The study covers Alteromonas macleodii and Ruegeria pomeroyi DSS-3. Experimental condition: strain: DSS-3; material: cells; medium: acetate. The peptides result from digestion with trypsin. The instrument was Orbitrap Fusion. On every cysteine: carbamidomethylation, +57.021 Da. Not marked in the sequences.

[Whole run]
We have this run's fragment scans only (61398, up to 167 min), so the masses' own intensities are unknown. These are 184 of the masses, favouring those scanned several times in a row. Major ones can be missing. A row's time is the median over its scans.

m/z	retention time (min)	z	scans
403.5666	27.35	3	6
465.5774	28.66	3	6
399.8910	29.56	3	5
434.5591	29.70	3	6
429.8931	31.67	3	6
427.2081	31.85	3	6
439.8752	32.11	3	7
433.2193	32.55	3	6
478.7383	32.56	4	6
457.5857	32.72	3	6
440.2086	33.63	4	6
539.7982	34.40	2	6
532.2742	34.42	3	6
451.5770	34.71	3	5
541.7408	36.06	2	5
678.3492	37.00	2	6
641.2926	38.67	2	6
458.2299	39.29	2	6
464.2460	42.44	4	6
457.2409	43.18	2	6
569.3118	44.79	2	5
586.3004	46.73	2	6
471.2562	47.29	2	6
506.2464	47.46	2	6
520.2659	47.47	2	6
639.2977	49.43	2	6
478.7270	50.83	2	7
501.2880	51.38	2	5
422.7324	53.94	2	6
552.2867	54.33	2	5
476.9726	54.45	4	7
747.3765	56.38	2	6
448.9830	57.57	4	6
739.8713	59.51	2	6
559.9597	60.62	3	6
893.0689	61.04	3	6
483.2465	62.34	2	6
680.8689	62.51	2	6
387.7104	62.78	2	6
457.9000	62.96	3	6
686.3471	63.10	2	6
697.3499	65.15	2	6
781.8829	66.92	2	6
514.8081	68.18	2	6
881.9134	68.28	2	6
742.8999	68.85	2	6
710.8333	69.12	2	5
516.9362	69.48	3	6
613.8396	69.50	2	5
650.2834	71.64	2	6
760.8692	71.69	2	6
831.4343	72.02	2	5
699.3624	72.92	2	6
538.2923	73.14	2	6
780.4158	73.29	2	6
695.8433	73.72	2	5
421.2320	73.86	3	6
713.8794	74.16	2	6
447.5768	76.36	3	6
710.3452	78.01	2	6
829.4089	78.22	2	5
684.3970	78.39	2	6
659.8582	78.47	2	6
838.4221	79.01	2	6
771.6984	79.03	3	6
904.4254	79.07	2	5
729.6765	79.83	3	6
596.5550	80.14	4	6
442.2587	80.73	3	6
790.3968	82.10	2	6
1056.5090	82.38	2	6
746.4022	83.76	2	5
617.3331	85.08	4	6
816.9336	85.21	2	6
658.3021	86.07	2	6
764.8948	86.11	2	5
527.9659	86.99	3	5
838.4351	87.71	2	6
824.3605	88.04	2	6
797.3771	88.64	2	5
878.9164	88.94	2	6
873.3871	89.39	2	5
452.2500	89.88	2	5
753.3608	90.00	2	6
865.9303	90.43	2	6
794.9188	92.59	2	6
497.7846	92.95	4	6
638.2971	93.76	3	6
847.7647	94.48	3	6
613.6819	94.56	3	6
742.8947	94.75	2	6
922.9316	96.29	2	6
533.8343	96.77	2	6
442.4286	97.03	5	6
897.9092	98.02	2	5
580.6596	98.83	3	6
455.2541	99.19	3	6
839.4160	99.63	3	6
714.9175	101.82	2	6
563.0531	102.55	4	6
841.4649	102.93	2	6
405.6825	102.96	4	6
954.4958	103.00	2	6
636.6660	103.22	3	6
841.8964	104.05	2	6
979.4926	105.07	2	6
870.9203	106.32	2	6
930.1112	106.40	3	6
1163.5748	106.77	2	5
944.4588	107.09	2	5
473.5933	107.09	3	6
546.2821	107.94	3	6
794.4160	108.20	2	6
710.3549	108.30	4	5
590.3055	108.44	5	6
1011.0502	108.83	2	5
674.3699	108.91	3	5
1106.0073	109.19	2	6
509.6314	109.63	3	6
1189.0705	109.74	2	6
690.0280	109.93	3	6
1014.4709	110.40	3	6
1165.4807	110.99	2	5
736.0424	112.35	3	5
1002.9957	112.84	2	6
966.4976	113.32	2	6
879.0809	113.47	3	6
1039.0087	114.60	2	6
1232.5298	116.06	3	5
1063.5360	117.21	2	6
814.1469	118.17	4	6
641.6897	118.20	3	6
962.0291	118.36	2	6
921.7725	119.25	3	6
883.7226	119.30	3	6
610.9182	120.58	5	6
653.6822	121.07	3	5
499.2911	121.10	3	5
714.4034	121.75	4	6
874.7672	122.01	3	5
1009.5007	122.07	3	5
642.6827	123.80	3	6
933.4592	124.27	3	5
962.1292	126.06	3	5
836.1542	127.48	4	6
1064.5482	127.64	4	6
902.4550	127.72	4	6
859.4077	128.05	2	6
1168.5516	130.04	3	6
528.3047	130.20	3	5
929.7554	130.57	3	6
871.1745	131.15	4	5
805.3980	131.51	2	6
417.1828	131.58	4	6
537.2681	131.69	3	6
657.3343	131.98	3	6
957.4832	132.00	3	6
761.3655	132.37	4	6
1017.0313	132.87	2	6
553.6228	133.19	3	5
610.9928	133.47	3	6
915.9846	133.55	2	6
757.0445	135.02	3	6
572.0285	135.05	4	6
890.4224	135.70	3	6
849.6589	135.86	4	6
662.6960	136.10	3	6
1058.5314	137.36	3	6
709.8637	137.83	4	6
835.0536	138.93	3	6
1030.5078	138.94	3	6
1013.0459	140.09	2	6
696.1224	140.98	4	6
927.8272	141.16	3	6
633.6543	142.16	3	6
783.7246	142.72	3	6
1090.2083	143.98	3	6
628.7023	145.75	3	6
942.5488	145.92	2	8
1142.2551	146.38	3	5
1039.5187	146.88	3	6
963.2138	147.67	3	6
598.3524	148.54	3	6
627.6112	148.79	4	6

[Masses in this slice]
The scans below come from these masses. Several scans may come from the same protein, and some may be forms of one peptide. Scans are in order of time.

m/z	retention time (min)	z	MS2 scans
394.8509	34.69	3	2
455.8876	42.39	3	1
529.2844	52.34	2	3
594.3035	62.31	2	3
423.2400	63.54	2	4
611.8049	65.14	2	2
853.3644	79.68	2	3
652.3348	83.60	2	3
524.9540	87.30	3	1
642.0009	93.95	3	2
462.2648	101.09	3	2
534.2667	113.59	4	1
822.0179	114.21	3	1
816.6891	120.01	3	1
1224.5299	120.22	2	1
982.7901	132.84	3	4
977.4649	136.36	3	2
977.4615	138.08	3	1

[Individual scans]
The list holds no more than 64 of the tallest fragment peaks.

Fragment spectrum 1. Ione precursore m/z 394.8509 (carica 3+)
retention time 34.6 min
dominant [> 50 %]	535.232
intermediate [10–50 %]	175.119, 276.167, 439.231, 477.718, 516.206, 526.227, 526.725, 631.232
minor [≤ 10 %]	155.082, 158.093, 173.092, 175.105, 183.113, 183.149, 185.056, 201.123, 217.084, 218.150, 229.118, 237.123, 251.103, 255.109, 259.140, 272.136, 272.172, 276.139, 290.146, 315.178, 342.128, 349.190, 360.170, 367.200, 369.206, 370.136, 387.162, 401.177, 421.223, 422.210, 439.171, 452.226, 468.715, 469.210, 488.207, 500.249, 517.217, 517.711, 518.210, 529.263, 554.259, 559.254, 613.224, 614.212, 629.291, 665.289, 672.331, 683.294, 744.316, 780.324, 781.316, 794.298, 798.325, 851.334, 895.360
Annotation: 175.119 [y1 +R], 276.167 [y2 +T], 439.231 [y3 +Y], 554.259 [y4 +D], 798.325 [y6 +DE], 477.718 [y7^2 +R], 535.232 [y8^2 +D], 229.118 [b2 +ID], 500.249 [b4 +RD], 629.291 [b5 +E], 744.316 [b6 +D], 158.093 [y1-NH3], 259.140 [y2-NH3], 421.223 [y3-H2O], 665.289 [y5-H2O], 780.324 [y6-H2O], 468.715 [y7-H2O^2], 469.210 [y7-NH3^2], 526.227 [y8-H2O^2], 201.123 [a2], 272.136 [internal DR], 387.162 [internal DRD], 401.177 [internal RDE], 516.206 [internal DRDE], 526.725 [y8-H2O^2 13C]
Interpretation: IDRDEDYTR
Probability: 0.99
Alternatives: none
From: Cytochrome c domain-containing protein (SPOA0039, Q5LLJ8)

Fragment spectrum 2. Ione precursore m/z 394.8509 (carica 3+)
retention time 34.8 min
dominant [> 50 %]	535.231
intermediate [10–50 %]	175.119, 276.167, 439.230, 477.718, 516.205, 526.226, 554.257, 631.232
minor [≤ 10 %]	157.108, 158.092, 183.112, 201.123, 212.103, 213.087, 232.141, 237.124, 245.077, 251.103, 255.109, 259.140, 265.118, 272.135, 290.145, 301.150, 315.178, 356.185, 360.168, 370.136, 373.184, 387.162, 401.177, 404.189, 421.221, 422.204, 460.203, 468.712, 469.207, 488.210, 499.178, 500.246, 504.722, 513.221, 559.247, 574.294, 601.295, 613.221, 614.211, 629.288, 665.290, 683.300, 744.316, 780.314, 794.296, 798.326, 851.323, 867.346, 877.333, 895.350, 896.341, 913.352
Same precursor as scan 1 and at about the same time. Shared peaks include scan 1's b6, y1, y2, y3, y4, y6, y7^2 and y8^2.
Annotation: 175.119 [y1 +R], 276.167 [y2 +T], 439.230 [y3 +Y], 554.257 [y4 +D], 683.300 [y5 +E], 798.326 [y6 +D], 477.718 [y7^2 +R], 535.231 [y8^2 +D], 500.246 [b4], 629.288 [b5 +E], 744.316 [b6 +D], 504.722 [b8^2 +YT], 157.108 [y1-H2O], 158.092 [y1-NH3], 259.140 [y2-NH3], 421.221 [y3-H2O], 422.204 [y3-NH3], 665.290 [y5-H2O], 780.314 [y6-H2O], 468.712 [y7-H2O^2], 469.207 [y7-NH3^2], 526.226 [y8-H2O^2], 201.123 [a2], 601.295 [a5], 237.124 [internal YT-CO], 245.077 [internal DE], 265.118 [internal YT], 272.135 [internal DR], 387.162 [internal DRD], 401.177 [internal RDE], 516.205 [internal DRDE]
Interpretation: IDRDEDYTR
Probability: 0.99
Alternatives: none
From: Cytochrome c domain-containing protein (SPOA0039, Q5LLJ8)

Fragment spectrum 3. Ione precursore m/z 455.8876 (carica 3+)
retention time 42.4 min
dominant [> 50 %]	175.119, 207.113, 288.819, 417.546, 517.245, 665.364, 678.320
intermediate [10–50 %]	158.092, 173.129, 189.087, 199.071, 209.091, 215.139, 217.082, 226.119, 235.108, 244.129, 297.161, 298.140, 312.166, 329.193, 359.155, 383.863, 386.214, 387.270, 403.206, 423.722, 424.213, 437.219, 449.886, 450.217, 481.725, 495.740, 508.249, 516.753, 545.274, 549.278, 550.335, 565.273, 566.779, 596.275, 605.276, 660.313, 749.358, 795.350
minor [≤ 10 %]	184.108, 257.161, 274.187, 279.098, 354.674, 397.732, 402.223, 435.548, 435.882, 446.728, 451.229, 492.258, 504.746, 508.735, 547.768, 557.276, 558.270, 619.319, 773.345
Annotation: 175.119 [y1 +R], 437.219 [y3 +FD], 297.161 [y4^2 +R], 354.674 [y5^2 +D], 383.863 [y9^3], 417.546 [y10^3 +T], 217.082 [b2 +DT], 773.345 [b7], 596.275 [b10^2 +RFD], 158.092 [y1-NH3], 423.722 [y6-H2O^2], 424.213 [y6-NH3^2], 481.725 [y7-NH3^2], 516.753 [y8-H2O^2], 517.245 [y8-NH3^2], 566.779 [y9-NH3^2], 199.071 [b2-H2O], 298.140 [b3-H2O], 189.087 [a2], 449.886 [precursor-H2O^3], 450.217 [precursor-NH3^3]
Interpretation: DTVADRDRFDR
Probability: 0.99
Alternatives: none
From: Cytochrome c domain-containing protein (SPOA0039, Q5LLJ8)
Probable co-eluting peptide: YAEGYPGR (2+, m/z 456.71): 235.108 [b2], 329.193 [y3], 492.258 [y4], 549.278 [y5], 678.320 [y6], 749.358 [y7]

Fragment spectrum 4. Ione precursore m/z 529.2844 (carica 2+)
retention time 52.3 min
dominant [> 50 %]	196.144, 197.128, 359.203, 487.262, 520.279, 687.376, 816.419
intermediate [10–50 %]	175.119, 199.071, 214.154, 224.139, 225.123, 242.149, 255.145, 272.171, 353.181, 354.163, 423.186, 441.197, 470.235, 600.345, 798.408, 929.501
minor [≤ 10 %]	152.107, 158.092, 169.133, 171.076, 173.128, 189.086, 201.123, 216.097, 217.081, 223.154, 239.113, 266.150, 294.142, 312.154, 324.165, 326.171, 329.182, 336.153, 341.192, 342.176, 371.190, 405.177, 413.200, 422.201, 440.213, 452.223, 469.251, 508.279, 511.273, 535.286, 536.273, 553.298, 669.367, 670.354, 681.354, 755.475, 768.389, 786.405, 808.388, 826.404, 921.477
Annotation: 175.119 [y1 +R], 272.171 [y2 +P], 359.203 [y3 +S], 487.262 [y4 +Q], 600.345 [y5 +L], 687.376 [y6 +S], 816.419 [y7 +E], 929.501 [y8 +L], 242.149 [b2 +QL], 371.190 [b3 +E], 786.405 [b7], 158.092 [y1-NH3], 255.145 [y2-NH3], 341.192 [y3-H2O], 342.176 [y3-NH3], 469.251 [y4-H2O], 470.235 [y4-NH3], 669.367 [y6-H2O], 670.354 [y6-NH3], 798.408 [y7-H2O], 224.139 [b2-H2O], 225.123 [b2-NH3], 353.181 [b3-H2O], 354.163 [b3-NH3], 440.213 [b4-H2O], 441.197 [b4-NH3], 553.298 [b5-H2O], 681.354 [b6-H2O], 768.389 [b7-H2O], 214.154 [a2], 520.279 [precursor-H2O^2], 173.128 [internal SL-CO], 189.086 [internal ES-CO], 199.071 [internal ES-H2O], 201.123 [internal SL], 216.097 [internal QS], 217.081 [internal ES], 329.182 [internal SLQ]
Interpretation: QLESLQSPR
Probability: 0.99
Alternatives: none
From: Cytochrome c domain-containing protein (SPOA0039, Q5LLJ8)

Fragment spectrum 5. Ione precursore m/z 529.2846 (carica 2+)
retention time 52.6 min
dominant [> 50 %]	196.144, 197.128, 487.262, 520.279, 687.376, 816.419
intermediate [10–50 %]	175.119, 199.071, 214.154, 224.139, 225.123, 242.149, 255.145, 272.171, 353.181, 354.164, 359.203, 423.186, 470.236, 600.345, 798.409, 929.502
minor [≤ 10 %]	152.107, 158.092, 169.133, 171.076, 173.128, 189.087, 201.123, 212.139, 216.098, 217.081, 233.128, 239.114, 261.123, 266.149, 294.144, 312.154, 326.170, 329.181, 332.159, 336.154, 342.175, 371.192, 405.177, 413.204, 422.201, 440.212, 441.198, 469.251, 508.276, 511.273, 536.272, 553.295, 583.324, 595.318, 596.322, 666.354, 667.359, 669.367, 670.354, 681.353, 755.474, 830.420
The same precursor as scan 4 and at about the same time. Shared peaks include scan 4's y1, y2, y3, y4, y5, y6, y7 and y8.
Annotation: 175.119 [y1 +R], 272.171 [y2 +P], 359.203 [y3 +S], 487.262 [y4 +Q], 600.345 [y5 +L], 687.376 [y6 +S], 816.419 [y7 +E], 929.502 [y8 +L], 242.149 [b2 +QL], 371.192 [b3 +E], 158.092 [y1-NH3], 255.145 [y2-NH3], 342.175 [y3-NH3], 469.251 [y4-H2O], 470.236 [y4-NH3], 583.324 [y5-NH3], 669.367 [y6-H2O], 670.354 [y6-NH3], 798.409 [y7-H2O], 224.139 [b2-H2O], 225.123 [b2-NH3], 353.181 [b3-H2O], 354.164 [b3-NH3], 440.212 [b4-H2O], 441.198 [b4-NH3], 553.295 [b5-H2O], 681.353 [b6-H2O], 214.154 [a2], 520.279 [precursor-H2O^2], 173.128 [internal SL-CO], 189.087 [internal ES-CO], 199.071 [internal ES-H2O], 201.123 [internal SL], 216.098 [internal QS], 217.081 [internal ES], 329.181 [internal SLQ]
Interpretation: QLESLQSPR
Probability: 0.99
Alternatives: none
From: Cytochrome c domain-containing protein (SPOA0039, Q5LLJ8)

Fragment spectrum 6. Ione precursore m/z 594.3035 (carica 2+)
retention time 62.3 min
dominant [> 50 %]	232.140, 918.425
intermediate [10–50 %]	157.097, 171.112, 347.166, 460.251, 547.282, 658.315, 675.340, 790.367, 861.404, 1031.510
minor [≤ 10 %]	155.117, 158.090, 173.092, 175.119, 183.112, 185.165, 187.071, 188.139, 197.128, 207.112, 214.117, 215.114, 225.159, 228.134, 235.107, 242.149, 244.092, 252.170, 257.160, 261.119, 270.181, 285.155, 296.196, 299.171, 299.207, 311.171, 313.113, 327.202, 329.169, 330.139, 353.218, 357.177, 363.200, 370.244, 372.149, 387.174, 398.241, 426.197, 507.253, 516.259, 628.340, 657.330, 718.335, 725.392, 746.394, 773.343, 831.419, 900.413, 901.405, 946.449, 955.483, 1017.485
Annotation: 175.119 [y1 +R], 232.140 [y2 +G], 347.166 [y3 +D], 460.251 [y4 +I], 547.282 [y5 +S], 675.340 [y6 +Q], 790.367 [y7 +D], 861.404 [y8 +A], 918.425 [y9 +G], 1031.510 [y10 +L], 516.259 [y10^2], 157.097 [b2 +GV], 270.181 [b3 +L], 327.202 [b4 +G], 398.241 [b5 +A], 158.090 [y1-NH3], 215.114 [y2-NH3], 330.139 [y3-NH3], 657.330 [y6-H2O], 658.315 [y6-NH3], 329.169 [y6-H2O^2], 773.343 [y7-NH3], 387.174 [y7-NH3^2], 900.413 [y9-H2O], 901.405 [y9-NH3], 507.253 [y10-H2O^2], 252.170 [b3-H2O], 299.207 [a4], 370.244 [a5], 171.112 [internal LG], 187.071 [internal AD], 242.149 [internal LGA], 244.092 [internal DQ], 357.177 [internal LGAD], 372.149 [internal GADQ]
Interpretation: GVLGADQSIDGR
Probability: 0.99
Alternatives: none
From: Cytochrome c domain-containing protein (SPOA0039, Q5LLJ8)

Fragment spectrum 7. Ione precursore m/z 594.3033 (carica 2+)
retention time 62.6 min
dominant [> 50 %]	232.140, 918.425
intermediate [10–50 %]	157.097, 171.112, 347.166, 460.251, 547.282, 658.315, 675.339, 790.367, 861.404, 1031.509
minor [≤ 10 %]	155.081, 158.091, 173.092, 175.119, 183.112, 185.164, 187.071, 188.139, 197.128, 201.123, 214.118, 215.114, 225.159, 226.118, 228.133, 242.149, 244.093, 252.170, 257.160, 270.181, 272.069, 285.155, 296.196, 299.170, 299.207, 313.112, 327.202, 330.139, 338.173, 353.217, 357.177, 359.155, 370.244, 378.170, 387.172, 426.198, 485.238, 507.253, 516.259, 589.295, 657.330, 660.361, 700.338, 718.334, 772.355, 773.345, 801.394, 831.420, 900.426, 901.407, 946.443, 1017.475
Same precursor as scan 6 and at about the same time. The peaks in common include scan 6's y4, y5, y6, y7, y8, y9, y10 and y10^2.
Annotation: 175.119 [y1 +R], 232.140 [y2 +G], 347.166 [y3 +D], 460.251 [y4 +I], 547.282 [y5 +S], 675.339 [y6 +Q], 338.173 [y6^2], 790.367 [y7 +D], 861.404 [y8 +A], 918.425 [y9 +G], 1031.509 [y10 +L], 516.259 [y10^2], 157.097 [b2 +GV], 270.181 [b3 +L], 327.202 [b4 +G], 158.091 [y1-NH3], 215.114 [y2-NH3], 330.139 [y3-NH3], 657.330 [y6-H2O], 658.315 [y6-NH3], 772.355 [y7-H2O], 773.345 [y7-NH3], 387.172 [y7-NH3^2], 901.407 [y9-NH3], 507.253 [y10-H2O^2], 252.170 [b3-H2O], 299.207 [a4], 171.112 [internal LG], 183.112 [internal SI-H2O], 187.071 [internal AD], 201.123 [internal SI], 242.149 [internal LGA], 244.093 [internal DQ], 357.177 [internal LGAD]
Interpretation: GVLGADQSIDGR
Probability: 0.99
Alternatives: none
From: Cytochrome c domain-containing protein (SPOA0039, Q5LLJ8)

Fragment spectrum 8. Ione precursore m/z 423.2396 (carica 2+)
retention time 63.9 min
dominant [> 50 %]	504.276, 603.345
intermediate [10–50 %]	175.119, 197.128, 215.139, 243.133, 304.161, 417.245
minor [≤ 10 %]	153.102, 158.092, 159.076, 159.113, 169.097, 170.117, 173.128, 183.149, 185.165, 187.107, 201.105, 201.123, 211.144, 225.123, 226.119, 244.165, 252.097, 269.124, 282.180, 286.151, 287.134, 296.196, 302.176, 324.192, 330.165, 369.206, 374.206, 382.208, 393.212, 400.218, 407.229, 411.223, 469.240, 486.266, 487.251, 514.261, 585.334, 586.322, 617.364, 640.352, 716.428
Annotation: 175.119 [y1 +R], 304.161 [y2 +E], 417.245 [y3 +L], 504.276 [y4 +S], 603.345 [y5 +V], 302.176 [y5^2], 716.428 [y6 +L], 243.133 [b2 +EL], 158.092 [y1-NH3], 286.151 [y2-H2O], 287.134 [y2-NH3], 400.218 [y3-NH3], 486.266 [y4-H2O], 487.251 [y4-NH3], 585.334 [y5-H2O], 586.322 [y5-NH3], 225.123 [b2-H2O], 324.192 [b3-H2O], 411.223 [b4-H2O], 215.139 [a2], 159.113 [internal VS-CO], 169.097 [internal VS-H2O], 173.128 [internal SL-CO], 187.107 [internal VS], 201.123 [internal SL], 330.165 [internal SLE]
Interpretation: ELVSLER
Probability: 0.99
Alternatives: none
From: Cytochrome c domain-containing protein (SPOA0039, Q5LLJ8)

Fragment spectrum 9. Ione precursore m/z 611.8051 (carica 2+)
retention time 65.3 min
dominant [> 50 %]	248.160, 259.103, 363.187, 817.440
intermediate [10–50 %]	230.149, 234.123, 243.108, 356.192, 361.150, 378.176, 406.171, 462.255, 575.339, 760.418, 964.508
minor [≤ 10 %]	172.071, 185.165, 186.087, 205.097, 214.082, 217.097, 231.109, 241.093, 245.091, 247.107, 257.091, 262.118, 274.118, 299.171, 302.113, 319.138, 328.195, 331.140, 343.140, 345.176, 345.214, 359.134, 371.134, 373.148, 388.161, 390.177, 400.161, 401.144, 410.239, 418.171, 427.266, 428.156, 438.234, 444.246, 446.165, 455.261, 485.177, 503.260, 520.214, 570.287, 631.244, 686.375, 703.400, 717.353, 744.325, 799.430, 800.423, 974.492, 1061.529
Annotation: 248.160 [y2 +TK], 363.187 [y3 +D], 462.255 [y4 +V], 575.339 [y5 +L], 703.400 [y6 +Q], 760.418 [y7 +G], 817.440 [y8 +G], 964.508 [y9 +F], 259.103 [b3 +SGN], 406.171 [b4 +F], 520.214 [b6 +GG], 230.149 [y2-H2O], 345.176 [y3-H2O], 444.246 [y4-H2O], 686.375 [y6-NH3], 799.430 [y8-H2O], 1061.529 [y10-NH3], 241.093 [b3-H2O], 388.161 [b4-H2O], 446.165 [b5-NH3], 631.244 [b7-NH3], 744.325 [b8-NH3], 231.109 [a3], 378.176 [a4], 172.071 [internal GN], 186.087 [internal GQ], 205.097 [internal FG], 234.123 [internal NF-CO], 243.108 [internal GGQ], 262.118 [internal NF], 299.171 [internal GQL], 319.138 [internal GNF], 356.192 [internal GGQL], 390.177 [internal FGGQ]
Interpretation: SGNFGGQLVDTK
Probability: 0.99
Alternatives: none
From: Cytochrome c domain-containing protein (SPOA0039, Q5LLJ8)

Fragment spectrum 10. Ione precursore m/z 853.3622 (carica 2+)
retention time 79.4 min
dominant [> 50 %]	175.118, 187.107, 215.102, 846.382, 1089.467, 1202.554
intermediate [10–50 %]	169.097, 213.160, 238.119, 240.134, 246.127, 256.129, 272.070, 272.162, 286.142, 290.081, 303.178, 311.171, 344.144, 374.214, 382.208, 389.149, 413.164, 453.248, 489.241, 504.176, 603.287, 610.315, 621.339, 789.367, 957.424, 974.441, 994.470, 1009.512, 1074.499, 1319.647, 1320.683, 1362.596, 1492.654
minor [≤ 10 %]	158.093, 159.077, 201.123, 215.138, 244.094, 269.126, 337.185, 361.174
Annotation: 175.118 [y1 +R], 303.178 [y2 +Q], 374.214 [y3 +A], 489.241 [y4 +D], 603.287 [y5 +N], 789.367 [y6 +W], 846.382 [y7 +G], 974.441 [y8 +Q], 1089.467 [y9 +D], 1202.554 [y10 +L], 1362.596 [y11 +C], 215.102 [b2 +DV], 344.144 [b3 +E], 504.176 [b4 +C], 158.093 [y1-NH3], 957.424 [y8-NH3], 187.107 [a2], 244.094 [internal DQ], 272.070 [internal EC-H2O], 290.081 [internal EC], 389.149 [internal VEC]
Interpretation: DVECLDQGWNDAQR
Probability: 0.99
Alternatives: none
From: Cytochrome c domain-containing protein (SPOA0039, Q5LLJ8)

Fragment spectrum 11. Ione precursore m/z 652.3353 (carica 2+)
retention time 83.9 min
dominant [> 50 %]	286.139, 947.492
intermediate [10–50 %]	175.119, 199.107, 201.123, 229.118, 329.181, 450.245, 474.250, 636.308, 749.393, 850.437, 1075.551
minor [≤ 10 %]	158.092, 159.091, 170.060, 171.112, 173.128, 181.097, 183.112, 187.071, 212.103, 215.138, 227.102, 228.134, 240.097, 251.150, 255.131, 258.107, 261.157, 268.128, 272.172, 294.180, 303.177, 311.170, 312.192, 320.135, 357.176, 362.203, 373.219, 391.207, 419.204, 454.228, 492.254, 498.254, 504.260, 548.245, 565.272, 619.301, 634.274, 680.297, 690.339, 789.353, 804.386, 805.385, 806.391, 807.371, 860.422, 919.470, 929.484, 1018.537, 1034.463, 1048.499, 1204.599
Annotation: 175.119 [y1 +R], 303.177 [y2 +Q], 450.245 [y3 +F], 565.272 [y4 +D], 636.308 [y5 +A], 749.393 [y6 +L], 850.437 [y7 +T], 947.492 [y8 +P], 474.250 [y8^2], 1018.537 [y9 +A], 1075.551 [y10 +G], 1204.599 [y11 +E], 229.118 [b2 +VE], 286.139 [b3 +G], 357.176 [b4 +A], 454.228 [b5 +P], 158.092 [y1-NH3], 548.245 [y4-NH3], 929.484 [y8-H2O], 268.128 [b3-H2O], 201.123 [a2], 329.181 [a4], 171.112 [internal PT-CO], 181.097 [internal PT-H2O], 187.071 [internal EG], 199.107 [internal PT], 215.138 [internal TL], 240.097 [internal EGA-H2O], 258.107 [internal EGA], 294.180 [internal PTL-H2O], 312.192 [internal PTL], 498.254 [internal PTLAD]
Interpretation: VEGAPTLADFQR
Probability: 0.99
Alternatives: none
From: Cytochrome c domain-containing protein (SPOA0039, Q5LLJ8)

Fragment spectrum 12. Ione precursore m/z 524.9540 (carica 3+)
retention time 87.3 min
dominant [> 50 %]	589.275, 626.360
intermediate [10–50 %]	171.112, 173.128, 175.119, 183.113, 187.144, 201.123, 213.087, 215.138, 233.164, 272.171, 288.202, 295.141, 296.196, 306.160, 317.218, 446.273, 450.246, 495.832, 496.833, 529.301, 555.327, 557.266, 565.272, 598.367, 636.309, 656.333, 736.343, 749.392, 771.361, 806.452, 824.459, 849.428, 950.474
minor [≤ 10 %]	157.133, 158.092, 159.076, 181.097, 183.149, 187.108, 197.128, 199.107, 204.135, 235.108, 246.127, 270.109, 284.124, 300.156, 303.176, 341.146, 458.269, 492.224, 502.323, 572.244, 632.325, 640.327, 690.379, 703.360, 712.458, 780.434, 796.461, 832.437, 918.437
Against scan 11, the neutral mass is about 269.18 Da heavier. The peaks in common include that scan's y1, y2, y3, y4, y5 and y6. Moved by the same mass: scan 11's b3 to 555.327 (b5 here), b4 to 626.360 (b6 here).
Annotation: 175.119 [y1 +R], 303.176 [y2 +Q], 450.246 [y3 +F], 565.272 [y4 +D], 636.309 [y5 +A], 749.392 [y6 +L], 555.327 [b5], 626.360 [b6 +A], 824.459 [b8 +PT], 158.092 [y1-NH3], 832.437 [y7-H2O], 806.452 [b8-H2O], 598.367 [a6], 796.461 [a8], 300.156 [internal LAD]
Interpretation: LRVEGAPTLADFQR
Probability: 0.99
Alternatives: none
From: Cytochrome c domain-containing protein (SPOA0039, Q5LLJ8)
Probable co-eluting peptide: DRGIDVDFQPDLGK (3+, m/z 525.60): 204.135 [y2], 317.218 [y3], 529.301 [y5], 557.266 [b5], 656.333 [b6], 771.361 [b7]

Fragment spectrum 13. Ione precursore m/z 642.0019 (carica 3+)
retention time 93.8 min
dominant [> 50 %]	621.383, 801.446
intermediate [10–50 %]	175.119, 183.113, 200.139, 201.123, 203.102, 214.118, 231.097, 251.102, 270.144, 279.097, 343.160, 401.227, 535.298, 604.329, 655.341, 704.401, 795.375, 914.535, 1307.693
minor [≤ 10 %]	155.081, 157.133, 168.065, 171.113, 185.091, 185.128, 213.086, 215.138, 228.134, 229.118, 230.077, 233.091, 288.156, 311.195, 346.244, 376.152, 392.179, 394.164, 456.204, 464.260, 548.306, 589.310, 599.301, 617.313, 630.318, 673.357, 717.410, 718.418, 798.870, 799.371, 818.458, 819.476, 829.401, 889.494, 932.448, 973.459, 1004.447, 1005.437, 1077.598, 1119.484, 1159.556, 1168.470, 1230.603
Annotation: 346.244 [y3 +AKK], 548.306 [y5 +SD], 704.401 [y7 +GV], 801.446 [y8 +P], 401.227 [y8^2], 914.535 [y9 +L], 1077.598 [y10 +Y], 1307.693 [y12 +TE], 231.097 [b2 +TE], 617.313 [b6], 213.086 [b2-H2O], 599.301 [b6-H2O], 829.401 [b8-H2O], 203.102 [a2], 270.144 [internal SSL-H2O], 288.156 [internal SSL], 376.152 [internal TEY-H2O], 394.164 [internal TEY]
Interpretation: TESSLVTEYLPGVSDAKK
Probability: 0.90
Alternatives: none
From: Cytochrome c domain-containing protein (SPOA0039, Q5LLJ8)

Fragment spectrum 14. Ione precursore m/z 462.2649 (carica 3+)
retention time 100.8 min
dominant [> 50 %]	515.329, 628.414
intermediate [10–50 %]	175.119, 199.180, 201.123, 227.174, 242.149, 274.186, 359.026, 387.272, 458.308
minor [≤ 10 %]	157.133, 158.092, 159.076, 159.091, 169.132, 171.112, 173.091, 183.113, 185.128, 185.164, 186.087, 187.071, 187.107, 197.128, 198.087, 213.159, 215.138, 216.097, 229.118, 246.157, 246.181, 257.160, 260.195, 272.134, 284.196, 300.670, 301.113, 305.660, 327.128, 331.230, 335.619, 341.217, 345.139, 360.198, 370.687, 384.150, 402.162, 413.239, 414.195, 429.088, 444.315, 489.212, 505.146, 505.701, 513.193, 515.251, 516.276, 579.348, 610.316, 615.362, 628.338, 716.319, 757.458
Annotation: 175.119 [y1 +R], 274.186 [y2 +V], 387.272 [y3 +L], 458.308 [y4 +A], 515.329 [y5 +G], 628.414 [y6 +L], 757.458 [y7 +E], 227.174 [b2 +LL], 284.196 [b3 +G], 413.239 [b4 +E], 628.338 [b6 +NT], 158.092 [y1-NH3], 257.160 [y2-NH3], 610.316 [b6-H2O], 199.180 [a2], 157.133 [internal AL-CO], 159.076 [internal GE-CO], 171.112 [internal LG], 185.128 [internal AL], 185.164 [internal LV-CO], 187.071 [internal GE], 198.087 [internal NT-H2O], 213.159 [internal LV], 216.097 [internal NT], 242.149 [internal LGA], 301.113 [internal GEN], 327.128 [internal ENT-H2O], 341.217 [internal GALV], 345.139 [internal ENT], 402.162 [internal GENT], 414.195 [internal LGEN]
Interpretation: LLGENTELGALVR
Probability: 0.99
Alternatives: none
From: Cytochrome c domain-containing protein (SPOA0039, Q5LLJ8)

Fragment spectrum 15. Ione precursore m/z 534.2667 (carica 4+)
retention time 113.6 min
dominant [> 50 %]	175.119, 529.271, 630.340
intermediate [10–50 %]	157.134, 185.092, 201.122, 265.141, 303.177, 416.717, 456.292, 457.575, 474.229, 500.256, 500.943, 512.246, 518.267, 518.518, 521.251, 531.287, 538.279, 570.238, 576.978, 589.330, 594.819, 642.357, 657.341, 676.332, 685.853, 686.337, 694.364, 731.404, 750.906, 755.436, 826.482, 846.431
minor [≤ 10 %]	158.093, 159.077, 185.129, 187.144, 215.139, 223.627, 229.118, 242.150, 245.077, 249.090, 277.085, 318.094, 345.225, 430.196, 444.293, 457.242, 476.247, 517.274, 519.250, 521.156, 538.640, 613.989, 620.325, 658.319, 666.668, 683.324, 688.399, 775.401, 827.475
Annotation: 175.119 [y1 +R], 223.627 [y3^2 +RD], 416.717 [y7^2], 474.229 [y8^2 +D], 538.279 [y9^2 +K], 594.819 [y10^2 +L], 630.340 [y11^2 +A], 694.364 [y12^2 +Q], 750.906 [y13^2 +L], 500.943 [y13^3], 538.640 [y14^3 +L], 576.978 [y15^3 +D], 277.085 [b2 +M[Oxidation]E], 521.156 [b4 +ED], 158.093 [y1-NH3], 529.271 [y9-H2O^2], 685.853 [y12-NH3^2], 570.238 [b5-CH4SO], 683.324 [b6-CH4SO], 249.090 [a2], 518.267 [precursor-CH4SO^4], 157.134 [internal AL-CO], 185.129 [internal AL], 201.122 [internal TV], 229.118 [internal DL], 242.150 [internal LQ], 245.077 [internal ED], 518.518 [precursor-CH4SO^4 13C]
Interpretation: M[Oxidation]EEDLLQALKDTVADRDR
Probability: 0.99
Alternatives: none
From: Cytochrome c domain-containing protein (SPOA0039, Q5LLJ8)

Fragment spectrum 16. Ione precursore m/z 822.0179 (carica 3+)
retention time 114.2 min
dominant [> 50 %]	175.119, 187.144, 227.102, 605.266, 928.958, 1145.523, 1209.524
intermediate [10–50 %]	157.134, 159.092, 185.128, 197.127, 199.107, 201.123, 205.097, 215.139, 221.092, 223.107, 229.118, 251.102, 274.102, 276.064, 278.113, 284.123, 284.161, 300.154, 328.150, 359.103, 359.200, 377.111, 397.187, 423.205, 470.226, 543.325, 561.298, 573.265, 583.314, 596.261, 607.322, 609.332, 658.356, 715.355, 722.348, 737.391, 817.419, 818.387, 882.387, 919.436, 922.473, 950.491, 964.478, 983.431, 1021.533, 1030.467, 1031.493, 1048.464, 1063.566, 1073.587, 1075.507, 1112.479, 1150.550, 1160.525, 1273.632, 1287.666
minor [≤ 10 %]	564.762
Annotation: 175.119 [y1 +R], 423.205 [y3 +TM[Oxidation]], 607.322 [y5 +AL], 722.348 [y6 +D], 882.387 [y7 +C], 983.431 [y8 +T], 1112.479 [y9 +E], 1209.524 [y10 +P], 605.266 [y10^2], 215.139 [b2 +TL], 543.325 [y5-CH4SO], 658.356 [y6-CH4SO], 818.387 [y7-CH4SO], 919.436 [y8-CH4SO], 1145.523 [y10-CH4SO], 573.265 [y10-CH4SO^2], 596.261 [y10-H2O^2], 197.127 [b2-H2O], 284.161 [b3-H2O], 470.226 [b5-H2O], 583.314 [b6-H2O], 187.144 [a2], 274.102 [internal SAD], 300.154 [internal ADL], 328.150 [internal PET], 359.103 [internal CDT-H2O], 377.111 [internal CDT]
Interpretation: TLSADLMCDTFPETCDALTM[Oxidation]R
Probability: 0.90
Alternatives: none
From: Cytochrome c domain-containing protein (SPOA0039, Q5LLJ8)

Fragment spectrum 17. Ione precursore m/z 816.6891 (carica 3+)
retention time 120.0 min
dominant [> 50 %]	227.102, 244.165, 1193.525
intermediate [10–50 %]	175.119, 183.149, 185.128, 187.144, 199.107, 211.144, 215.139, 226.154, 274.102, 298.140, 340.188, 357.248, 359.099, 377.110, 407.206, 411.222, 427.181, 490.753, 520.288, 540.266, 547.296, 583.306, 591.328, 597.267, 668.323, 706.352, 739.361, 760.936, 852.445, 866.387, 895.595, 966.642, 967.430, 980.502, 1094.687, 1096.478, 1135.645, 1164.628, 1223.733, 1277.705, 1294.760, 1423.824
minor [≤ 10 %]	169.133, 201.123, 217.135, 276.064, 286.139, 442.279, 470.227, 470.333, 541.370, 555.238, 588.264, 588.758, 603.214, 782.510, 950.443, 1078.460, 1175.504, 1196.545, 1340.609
Relative to scan 16, this peptide measures about 15.99 Da lighter. Recurring here: scan 16's b2 and y1. Moved by the same mass: scan 16's y5 to 591.328, y6 to 706.352, y7 to 866.387, y8 to 967.430, y9 to 1096.478.
Annotation: 175.119 [y1 +R], 407.206 [y3 +TM], 520.288 [y4 +L], 591.328 [y5 +A], 706.352 [y6 +D], 866.387 [y7 +C], 967.430 [y8 +T], 1096.478 [y9 +E], 1193.525 [y10 +P], 597.267 [y10^2], 1340.609 [y11 +F], 215.139 [b2 +TL], 1078.460 [y9-H2O], 1175.504 [y10-H2O], 588.264 [y10-H2O^2], 588.758 [y10-NH3^2], 470.227 [b5-H2O], 583.306 [b6-H2O], 187.144 [a2], 274.102 [internal SAD], 359.099 [internal CDT-H2O], 377.110 [internal CDT]
Interpretation: TLSADLMCDTFPETCDALTMR
Probability: 0.99
Alternatives: none
From: Cytochrome c domain-containing protein (SPOA0039, Q5LLJ8)

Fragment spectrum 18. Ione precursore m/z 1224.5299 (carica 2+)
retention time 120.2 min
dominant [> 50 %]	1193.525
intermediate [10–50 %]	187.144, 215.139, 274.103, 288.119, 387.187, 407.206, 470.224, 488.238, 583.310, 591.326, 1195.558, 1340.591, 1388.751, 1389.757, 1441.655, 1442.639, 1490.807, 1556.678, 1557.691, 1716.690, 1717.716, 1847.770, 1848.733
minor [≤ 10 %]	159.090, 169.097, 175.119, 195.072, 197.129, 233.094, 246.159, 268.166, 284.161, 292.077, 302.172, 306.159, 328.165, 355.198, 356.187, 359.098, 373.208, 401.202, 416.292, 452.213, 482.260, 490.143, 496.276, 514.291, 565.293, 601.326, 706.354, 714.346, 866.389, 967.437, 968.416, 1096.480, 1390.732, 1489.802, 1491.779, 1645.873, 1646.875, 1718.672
Same neutral mass as scan 17, at another charge and at about the same time. Recurring here: that scan's y3, y5, y6, y7, y8, y9, y10 and y11.
Annotation: 175.119 [y1 +R], 306.159 [y2 +M], 407.206 [y3 +T], 591.326 [y5 +AL], 706.354 [y6 +D], 866.389 [y7 +C], 967.437 [y8 +T], 1096.480 [y9 +E], 1193.525 [y10 +P], 1340.591 [y11 +F], 1441.655 [y12 +T], 1556.678 [y13 +D], 1716.690 [y14 +C], 1847.770 [y15 +M], 215.139 [b2 +TL], 302.172 [b3 +S], 373.208 [b4 +A], 488.238 [b5 +D], 601.326 [b6 +L], 197.129 [b2-H2O], 284.161 [b3-H2O], 355.198 [b4-H2O], 470.224 [b5-H2O], 583.310 [b6-H2O], 714.346 [b7-H2O], 187.144 [a2], 233.094 [internal TM], 274.103 [internal SAD], 292.077 [internal MC], 387.187 [internal LSAD], 1557.691 [y13 13C]
Interpretation: TLSADLMCDTFPETCDALTMR
Probability: 0.99
Alternatives: none
From: Cytochrome c domain-containing protein (SPOA0039, Q5LLJ8)
Probable co-eluting peptide: TADLLGTEGVTPVSTTEMGAAILAK (2+, m/z 1223.64): 288.119 [b3], 401.202 [b4], 514.291 [b5], 1388.751 [y14], 1489.802 [y15]

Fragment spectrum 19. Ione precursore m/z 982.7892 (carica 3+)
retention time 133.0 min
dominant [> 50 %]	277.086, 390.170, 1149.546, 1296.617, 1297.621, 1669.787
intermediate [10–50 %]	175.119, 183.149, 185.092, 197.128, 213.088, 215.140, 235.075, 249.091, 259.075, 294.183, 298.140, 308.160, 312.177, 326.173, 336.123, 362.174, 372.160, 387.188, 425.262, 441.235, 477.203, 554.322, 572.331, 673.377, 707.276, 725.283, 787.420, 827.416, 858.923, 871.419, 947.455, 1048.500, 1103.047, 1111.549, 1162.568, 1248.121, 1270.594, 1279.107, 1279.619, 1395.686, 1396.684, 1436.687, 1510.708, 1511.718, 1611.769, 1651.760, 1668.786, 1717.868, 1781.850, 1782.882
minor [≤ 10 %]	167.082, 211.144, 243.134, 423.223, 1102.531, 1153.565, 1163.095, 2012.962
Annotation: 175.119 [y1 +R], 312.177 [y2 +H], 425.262 [y3 +L], 572.331 [y4 +F], 673.377 [y5 +T], 787.420 [y6 +N], 947.455 [y7 +C], 1048.500 [y8 +T], 1149.546 [y9 +T], 1296.617 [y10 +F], 1395.686 [y11 +V], 1510.708 [y12 +D], 1611.769 [y13 +T], 1668.786 [y14 +G], 1781.850 [y15 +L], 1111.549 [y19^2], 1279.107 [y22^2 +SM[Oxidation]T], 277.086 [b2 +M[Oxidation]E], 390.170 [b3 +I], 477.203 [b4 +S], 725.283 [b6 +M[Oxidation]T], 554.322 [y4-H2O], 1651.760 [y14-NH3], 1103.047 [y19-NH3^2], 1153.565 [y20-NH3^2], 1270.594 [y22-NH3^2], 213.088 [b2-CH4SO], 259.075 [b2-H2O], 326.173 [b3-CH4SO], 372.160 [b3-H2O], 707.276 [b6-H2O], 871.419 [b8-CH4SO], 249.091 [a2], 362.174 [a3], 183.149 [internal PL-CO], 197.128 [internal LT-H2O], 211.144 [internal PL], 215.140 [internal LT], 235.075 [internal SM[Oxidation]], 243.134 [internal EI], 336.123 [internal SM[Oxidation]T], 387.188 [internal LGTD], 441.235 [internal PLTE], 1279.619 [y22^2 13C], 1297.621 [y10 13C], 1396.684 [y11 13C], 1511.718 [y12 13C], 1669.787 [y14 13C]
Interpretation: M[Oxidation]EISM[Oxidation]TPLTELGTDVFTTCNTFLHR
Probability: 0.99
Alternatives: none
From: Cytochrome c domain-containing protein (SPOA0039, Q5LLJ8)

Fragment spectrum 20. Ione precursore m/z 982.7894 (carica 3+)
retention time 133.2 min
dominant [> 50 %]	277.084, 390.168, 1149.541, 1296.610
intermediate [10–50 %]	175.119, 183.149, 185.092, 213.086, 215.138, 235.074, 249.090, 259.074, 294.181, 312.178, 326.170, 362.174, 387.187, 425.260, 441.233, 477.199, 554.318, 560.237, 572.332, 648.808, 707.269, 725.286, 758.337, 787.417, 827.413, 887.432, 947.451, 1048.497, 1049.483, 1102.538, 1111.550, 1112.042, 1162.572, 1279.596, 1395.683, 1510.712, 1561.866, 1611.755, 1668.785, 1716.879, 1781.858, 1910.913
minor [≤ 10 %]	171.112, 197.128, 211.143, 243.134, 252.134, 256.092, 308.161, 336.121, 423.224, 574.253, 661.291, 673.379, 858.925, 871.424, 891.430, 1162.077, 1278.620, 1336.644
The same precursor as scan 19 and at about the same time. The peaks in common include scan 19's y9, y10, y11, y12, y13, y14, y15 and y19^2.
Annotation: 175.119 [y1 +R], 312.178 [y2 +H], 425.260 [y3 +L], 572.332 [y4 +F], 673.379 [y5 +T], 787.417 [y6 +N], 947.451 [y7 +C], 1048.497 [y8 +T], 1149.541 [y9 +T], 1296.610 [y10 +F], 648.808 [y10^2], 1395.683 [y11 +V], 1510.712 [y12 +D], 1611.755 [y13 +T], 1668.785 [y14 +G], 1781.858 [y15 +L], 891.430 [y15^2], 1910.913 [y16 +E], 1111.550 [y19^2 +PLT], 1162.077 [y20^2 +T], 277.084 [b2 +M[Oxidation]E], 390.168 [b3 +I], 477.199 [b4 +S], 725.286 [b6 +M[Oxidation]T], 554.318 [y4-H2O], 1279.596 [y10-NH3], 1102.538 [y19-H2O^2], 213.086 [b2-CH4SO], 259.074 [b2-H2O], 326.170 [b3-CH4SO], 560.237 [b5-CH4SO], 707.269 [b6-H2O], 758.337 [b7-CH4SO], 871.424 [b8-CH4SO], 249.090 [a2], 362.174 [a3], 171.112 [internal LG], 183.149 [internal PL-CO], 197.128 [internal LT-H2O], 211.143 [internal PL], 215.138 [internal LT], 235.074 [internal SM[Oxidation]], 243.134 [internal EI], 336.121 [internal SM[Oxidation]T], 387.187 [internal LGTD], 441.233 [internal PLTE], 1112.042 [y19^2 13C], 1162.572 [y20^2 13C]
Interpretation: M[Oxidation]EISM[Oxidation]TPLTELGTDVFTTCNTFLHR
Probability: 0.99
Alternatives: none
From: Cytochrome c domain-containing protein (SPOA0039, Q5LLJ8)

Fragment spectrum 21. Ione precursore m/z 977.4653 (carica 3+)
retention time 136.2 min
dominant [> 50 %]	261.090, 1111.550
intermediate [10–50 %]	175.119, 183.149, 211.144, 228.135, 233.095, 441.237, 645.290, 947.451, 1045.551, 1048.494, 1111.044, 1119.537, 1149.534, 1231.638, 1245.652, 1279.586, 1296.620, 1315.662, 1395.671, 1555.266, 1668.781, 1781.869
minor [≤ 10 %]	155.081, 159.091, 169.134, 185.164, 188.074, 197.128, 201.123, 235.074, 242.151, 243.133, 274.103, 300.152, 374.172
Compared with scan 19, this peptide measures about 15.97 Da lighter. Shared peaks include that scan's y1, y7, y8, y10, y11, y14 and y19^2.
Annotation: 175.119 [y1 +R], 947.451 [y7], 1048.494 [y8 +T], 1296.620 [y10 +FT], 1395.671 [y11 +V], 1668.781 [y14 +GTD], 1111.550 [y19^2], 261.090 [b2 +ME], 374.172 [b3 +I], 1149.534 [b10], 1781.869 [b16], 1279.586 [y10-NH3], 645.290 [b6-CH4SO], 233.095 [a2], 183.149 [internal PL-CO], 201.123 [internal IS], 211.144 [internal PL], 235.074 [internal SM[Oxidation]], 243.133 [internal EI], 274.103 [internal GTD], 441.237 [internal PLTE]
Interpretation: MEISM[Oxidation]TPLTELGTDVFTTCNTFLHR
Probability: 0.90
Alternatives: none
From: Cytochrome c domain-containing protein (SPOA0039, Q5LLJ8)

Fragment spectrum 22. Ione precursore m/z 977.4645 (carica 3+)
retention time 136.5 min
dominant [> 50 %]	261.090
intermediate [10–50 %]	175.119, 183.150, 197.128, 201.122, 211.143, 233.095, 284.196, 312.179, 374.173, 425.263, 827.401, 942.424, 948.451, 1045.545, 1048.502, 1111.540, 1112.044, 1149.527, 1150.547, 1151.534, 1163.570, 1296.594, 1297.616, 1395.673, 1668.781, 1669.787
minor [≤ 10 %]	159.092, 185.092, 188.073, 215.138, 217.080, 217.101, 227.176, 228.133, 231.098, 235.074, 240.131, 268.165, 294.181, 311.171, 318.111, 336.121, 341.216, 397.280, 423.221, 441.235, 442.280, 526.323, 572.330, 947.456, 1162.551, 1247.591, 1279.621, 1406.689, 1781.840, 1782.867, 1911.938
The same precursor as scan 21 and at about the same time. Recurring here: that scan's b16, y1, y7, y8, y10, y11, y14 and y19^2.
Annotation: 175.119 [y1 +R], 312.179 [y2 +H], 425.263 [y3 +L], 572.330 [y4 +F], 947.456 [y7 +CNT], 1048.502 [y8 +T], 1296.594 [y10 +FT], 1395.673 [y11 +V], 1668.781 [y14 +GTD], 1111.540 [y19^2], 261.090 [b2 +ME], 374.173 [b3 +I], 1149.527 [b10], 1781.840 [b16], 233.095 [a2], 183.150 [internal PL-CO], 197.128 [internal LT-H2O], 201.122 [internal IS], 211.143 [internal PL], 215.138 [internal LT], 217.080 [internal TD], 231.098 [internal TE], 235.074 [internal SM[Oxidation]], 318.111 [internal SM[Oxidation]T-H2O], 336.121 [internal SM[Oxidation]T], 441.235 [internal PLTE], 1669.787 [y14 13C]
Interpretation: MEISM[Oxidation]TPLTELGTDVFTTCNTFLHR
Probability: 0.99
Alternatives: none
From: Cytochrome c domain-containing protein (SPOA0039, Q5LLJ8)

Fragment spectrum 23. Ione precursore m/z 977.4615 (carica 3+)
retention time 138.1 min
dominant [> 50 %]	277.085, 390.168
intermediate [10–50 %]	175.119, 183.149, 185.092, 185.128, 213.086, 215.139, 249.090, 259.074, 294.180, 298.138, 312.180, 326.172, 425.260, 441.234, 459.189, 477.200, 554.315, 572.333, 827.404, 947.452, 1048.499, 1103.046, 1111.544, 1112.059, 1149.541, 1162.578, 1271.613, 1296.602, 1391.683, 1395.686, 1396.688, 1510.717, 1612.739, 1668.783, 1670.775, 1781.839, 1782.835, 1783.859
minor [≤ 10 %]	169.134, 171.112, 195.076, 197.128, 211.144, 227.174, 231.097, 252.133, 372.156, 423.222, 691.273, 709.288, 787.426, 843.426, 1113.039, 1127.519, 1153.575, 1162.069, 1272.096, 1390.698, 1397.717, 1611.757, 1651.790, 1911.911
The same precursor as scan 22, but 2 min later. A modification may sit on another residue here, which would move the fragments between the two sites. The peaks in common include that scan's y3, y4, y7, y8, y10, y11, y14 and y19^2.
Annotation: 175.119 [y1 +R], 312.180 [y2 +H], 425.260 [y3 +L], 572.333 [y4 +F], 787.426 [y6 +NT], 947.452 [y7 +C], 1048.499 [y8 +T], 1149.541 [y9 +T], 1296.602 [y10 +F], 1395.686 [y11 +V], 1510.717 [y12 +D], 1611.757 [y13 +T], 1668.783 [y14 +G], 1111.544 [y19^2], 1162.069 [y20^2 +T], 277.085 [b2 +M[Oxidation]E], 390.168 [b3 +I], 477.200 [b4 +S], 709.288 [b6 +MT], 1781.839 [b16], 554.315 [y4-H2O], 1103.046 [y19-NH3^2], 1153.575 [y20-NH3^2], 213.086 [b2-CH4SO], 259.074 [b2-H2O], 326.172 [b3-CH4SO], 372.156 [b3-H2O], 459.189 [b4-H2O], 691.273 [b6-H2O], 249.090 [a2], 171.112 [internal LG], 183.149 [internal PL-CO], 197.128 [internal LT-H2O], 211.144 [internal PL], 215.139 [internal LT], 231.097 [internal TE], 441.234 [internal PLTE], 1162.578 [y20^2 13C], 1396.688 [y11 13C], 1782.835 [b16 13C]
Interpretation: M[Oxidation]EISMTPLTELGTDVFTTCNTFLHR
Probability: 0.99
Alternatives: none
From: Cytochrome c domain-containing protein (SPOA0039, Q5LLJ8)

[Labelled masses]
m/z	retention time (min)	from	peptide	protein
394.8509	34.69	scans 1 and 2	IDRDEDYTR	Cytochrome c domain-containing protein (Q5LLJ8)
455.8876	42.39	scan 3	DTVADRDRFDR	Cytochrome c domain-containing protein (Q5LLJ8)
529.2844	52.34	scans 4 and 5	QLESLQSPR	Cytochrome c domain-containing protein (Q5LLJ8)
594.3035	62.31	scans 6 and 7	GVLGADQSIDGR	Cytochrome c domain-containing protein (Q5LLJ8)
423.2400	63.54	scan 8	ELVSLER	Cytochrome c domain-containing protein (Q5LLJ8)
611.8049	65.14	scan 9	SGNFGGQLVDTK	Cytochrome c domain-containing protein (Q5LLJ8)
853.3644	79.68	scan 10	DVECLDQGWNDAQR	Cytochrome c domain-containing protein (Q5LLJ8)
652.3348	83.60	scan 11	VEGAPTLADFQR	Cytochrome c domain-containing protein (Q5LLJ8)
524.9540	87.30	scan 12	LRVEGAPTLADFQR	Cytochrome c domain-containing protein (Q5LLJ8)
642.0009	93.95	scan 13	TESSLVTEYLPGVSDAKK	Cytochrome c domain-containing protein (Q5LLJ8)
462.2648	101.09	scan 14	LLGENTELGALVR	Cytochrome c domain-containing protein (Q5LLJ8)
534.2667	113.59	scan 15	M[Oxidation]EEDLLQALKDTVADRDR	Cytochrome c domain-containing protein (Q5LLJ8)
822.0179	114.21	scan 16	TLSADLMCDTFPETCDALTM[Oxidation]R	Cytochrome c domain-containing protein (Q5LLJ8)
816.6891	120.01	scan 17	TLSADLMCDTFPETCDALTMR	Cytochrome c domain-containing protein (Q5LLJ8)
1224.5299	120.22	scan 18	TLSADLMCDTFPETCDALTMR	Cytochrome c domain-containing protein (Q5LLJ8)
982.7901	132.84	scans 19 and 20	M[Oxidation]EISM[Oxidation]TPLTELGTDVFTTCNTFLHR	Cytochrome c domain-containing protein (Q5LLJ8)
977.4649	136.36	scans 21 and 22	MEISM[Oxidation]TPLTELGTDVFTTCNTFLHR	Cytochrome c domain-containing protein (Q5LLJ8)
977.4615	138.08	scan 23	M[Oxidation]EISMTPLTELGTDVFTTCNTFLHR	Cytochrome c domain-containing protein (Q5LLJ8)

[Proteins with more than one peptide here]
- Scans 1, 2, 3, 4, 5, 6, 7, 8, 9, 10, 11, 12, 13, 14, 15, 16, 17, 18, 19, 20, 21, 22 and 23: 14 peptides of Cytochrome c domain-containing protein (SPOA0039, Q5LLJ8). These scans cover residues 34-47, 116-136, 159-193, 197-208, 298-310, 341-356, 402-426, 429-440, 444-452 and 486-503 of its 639 residues.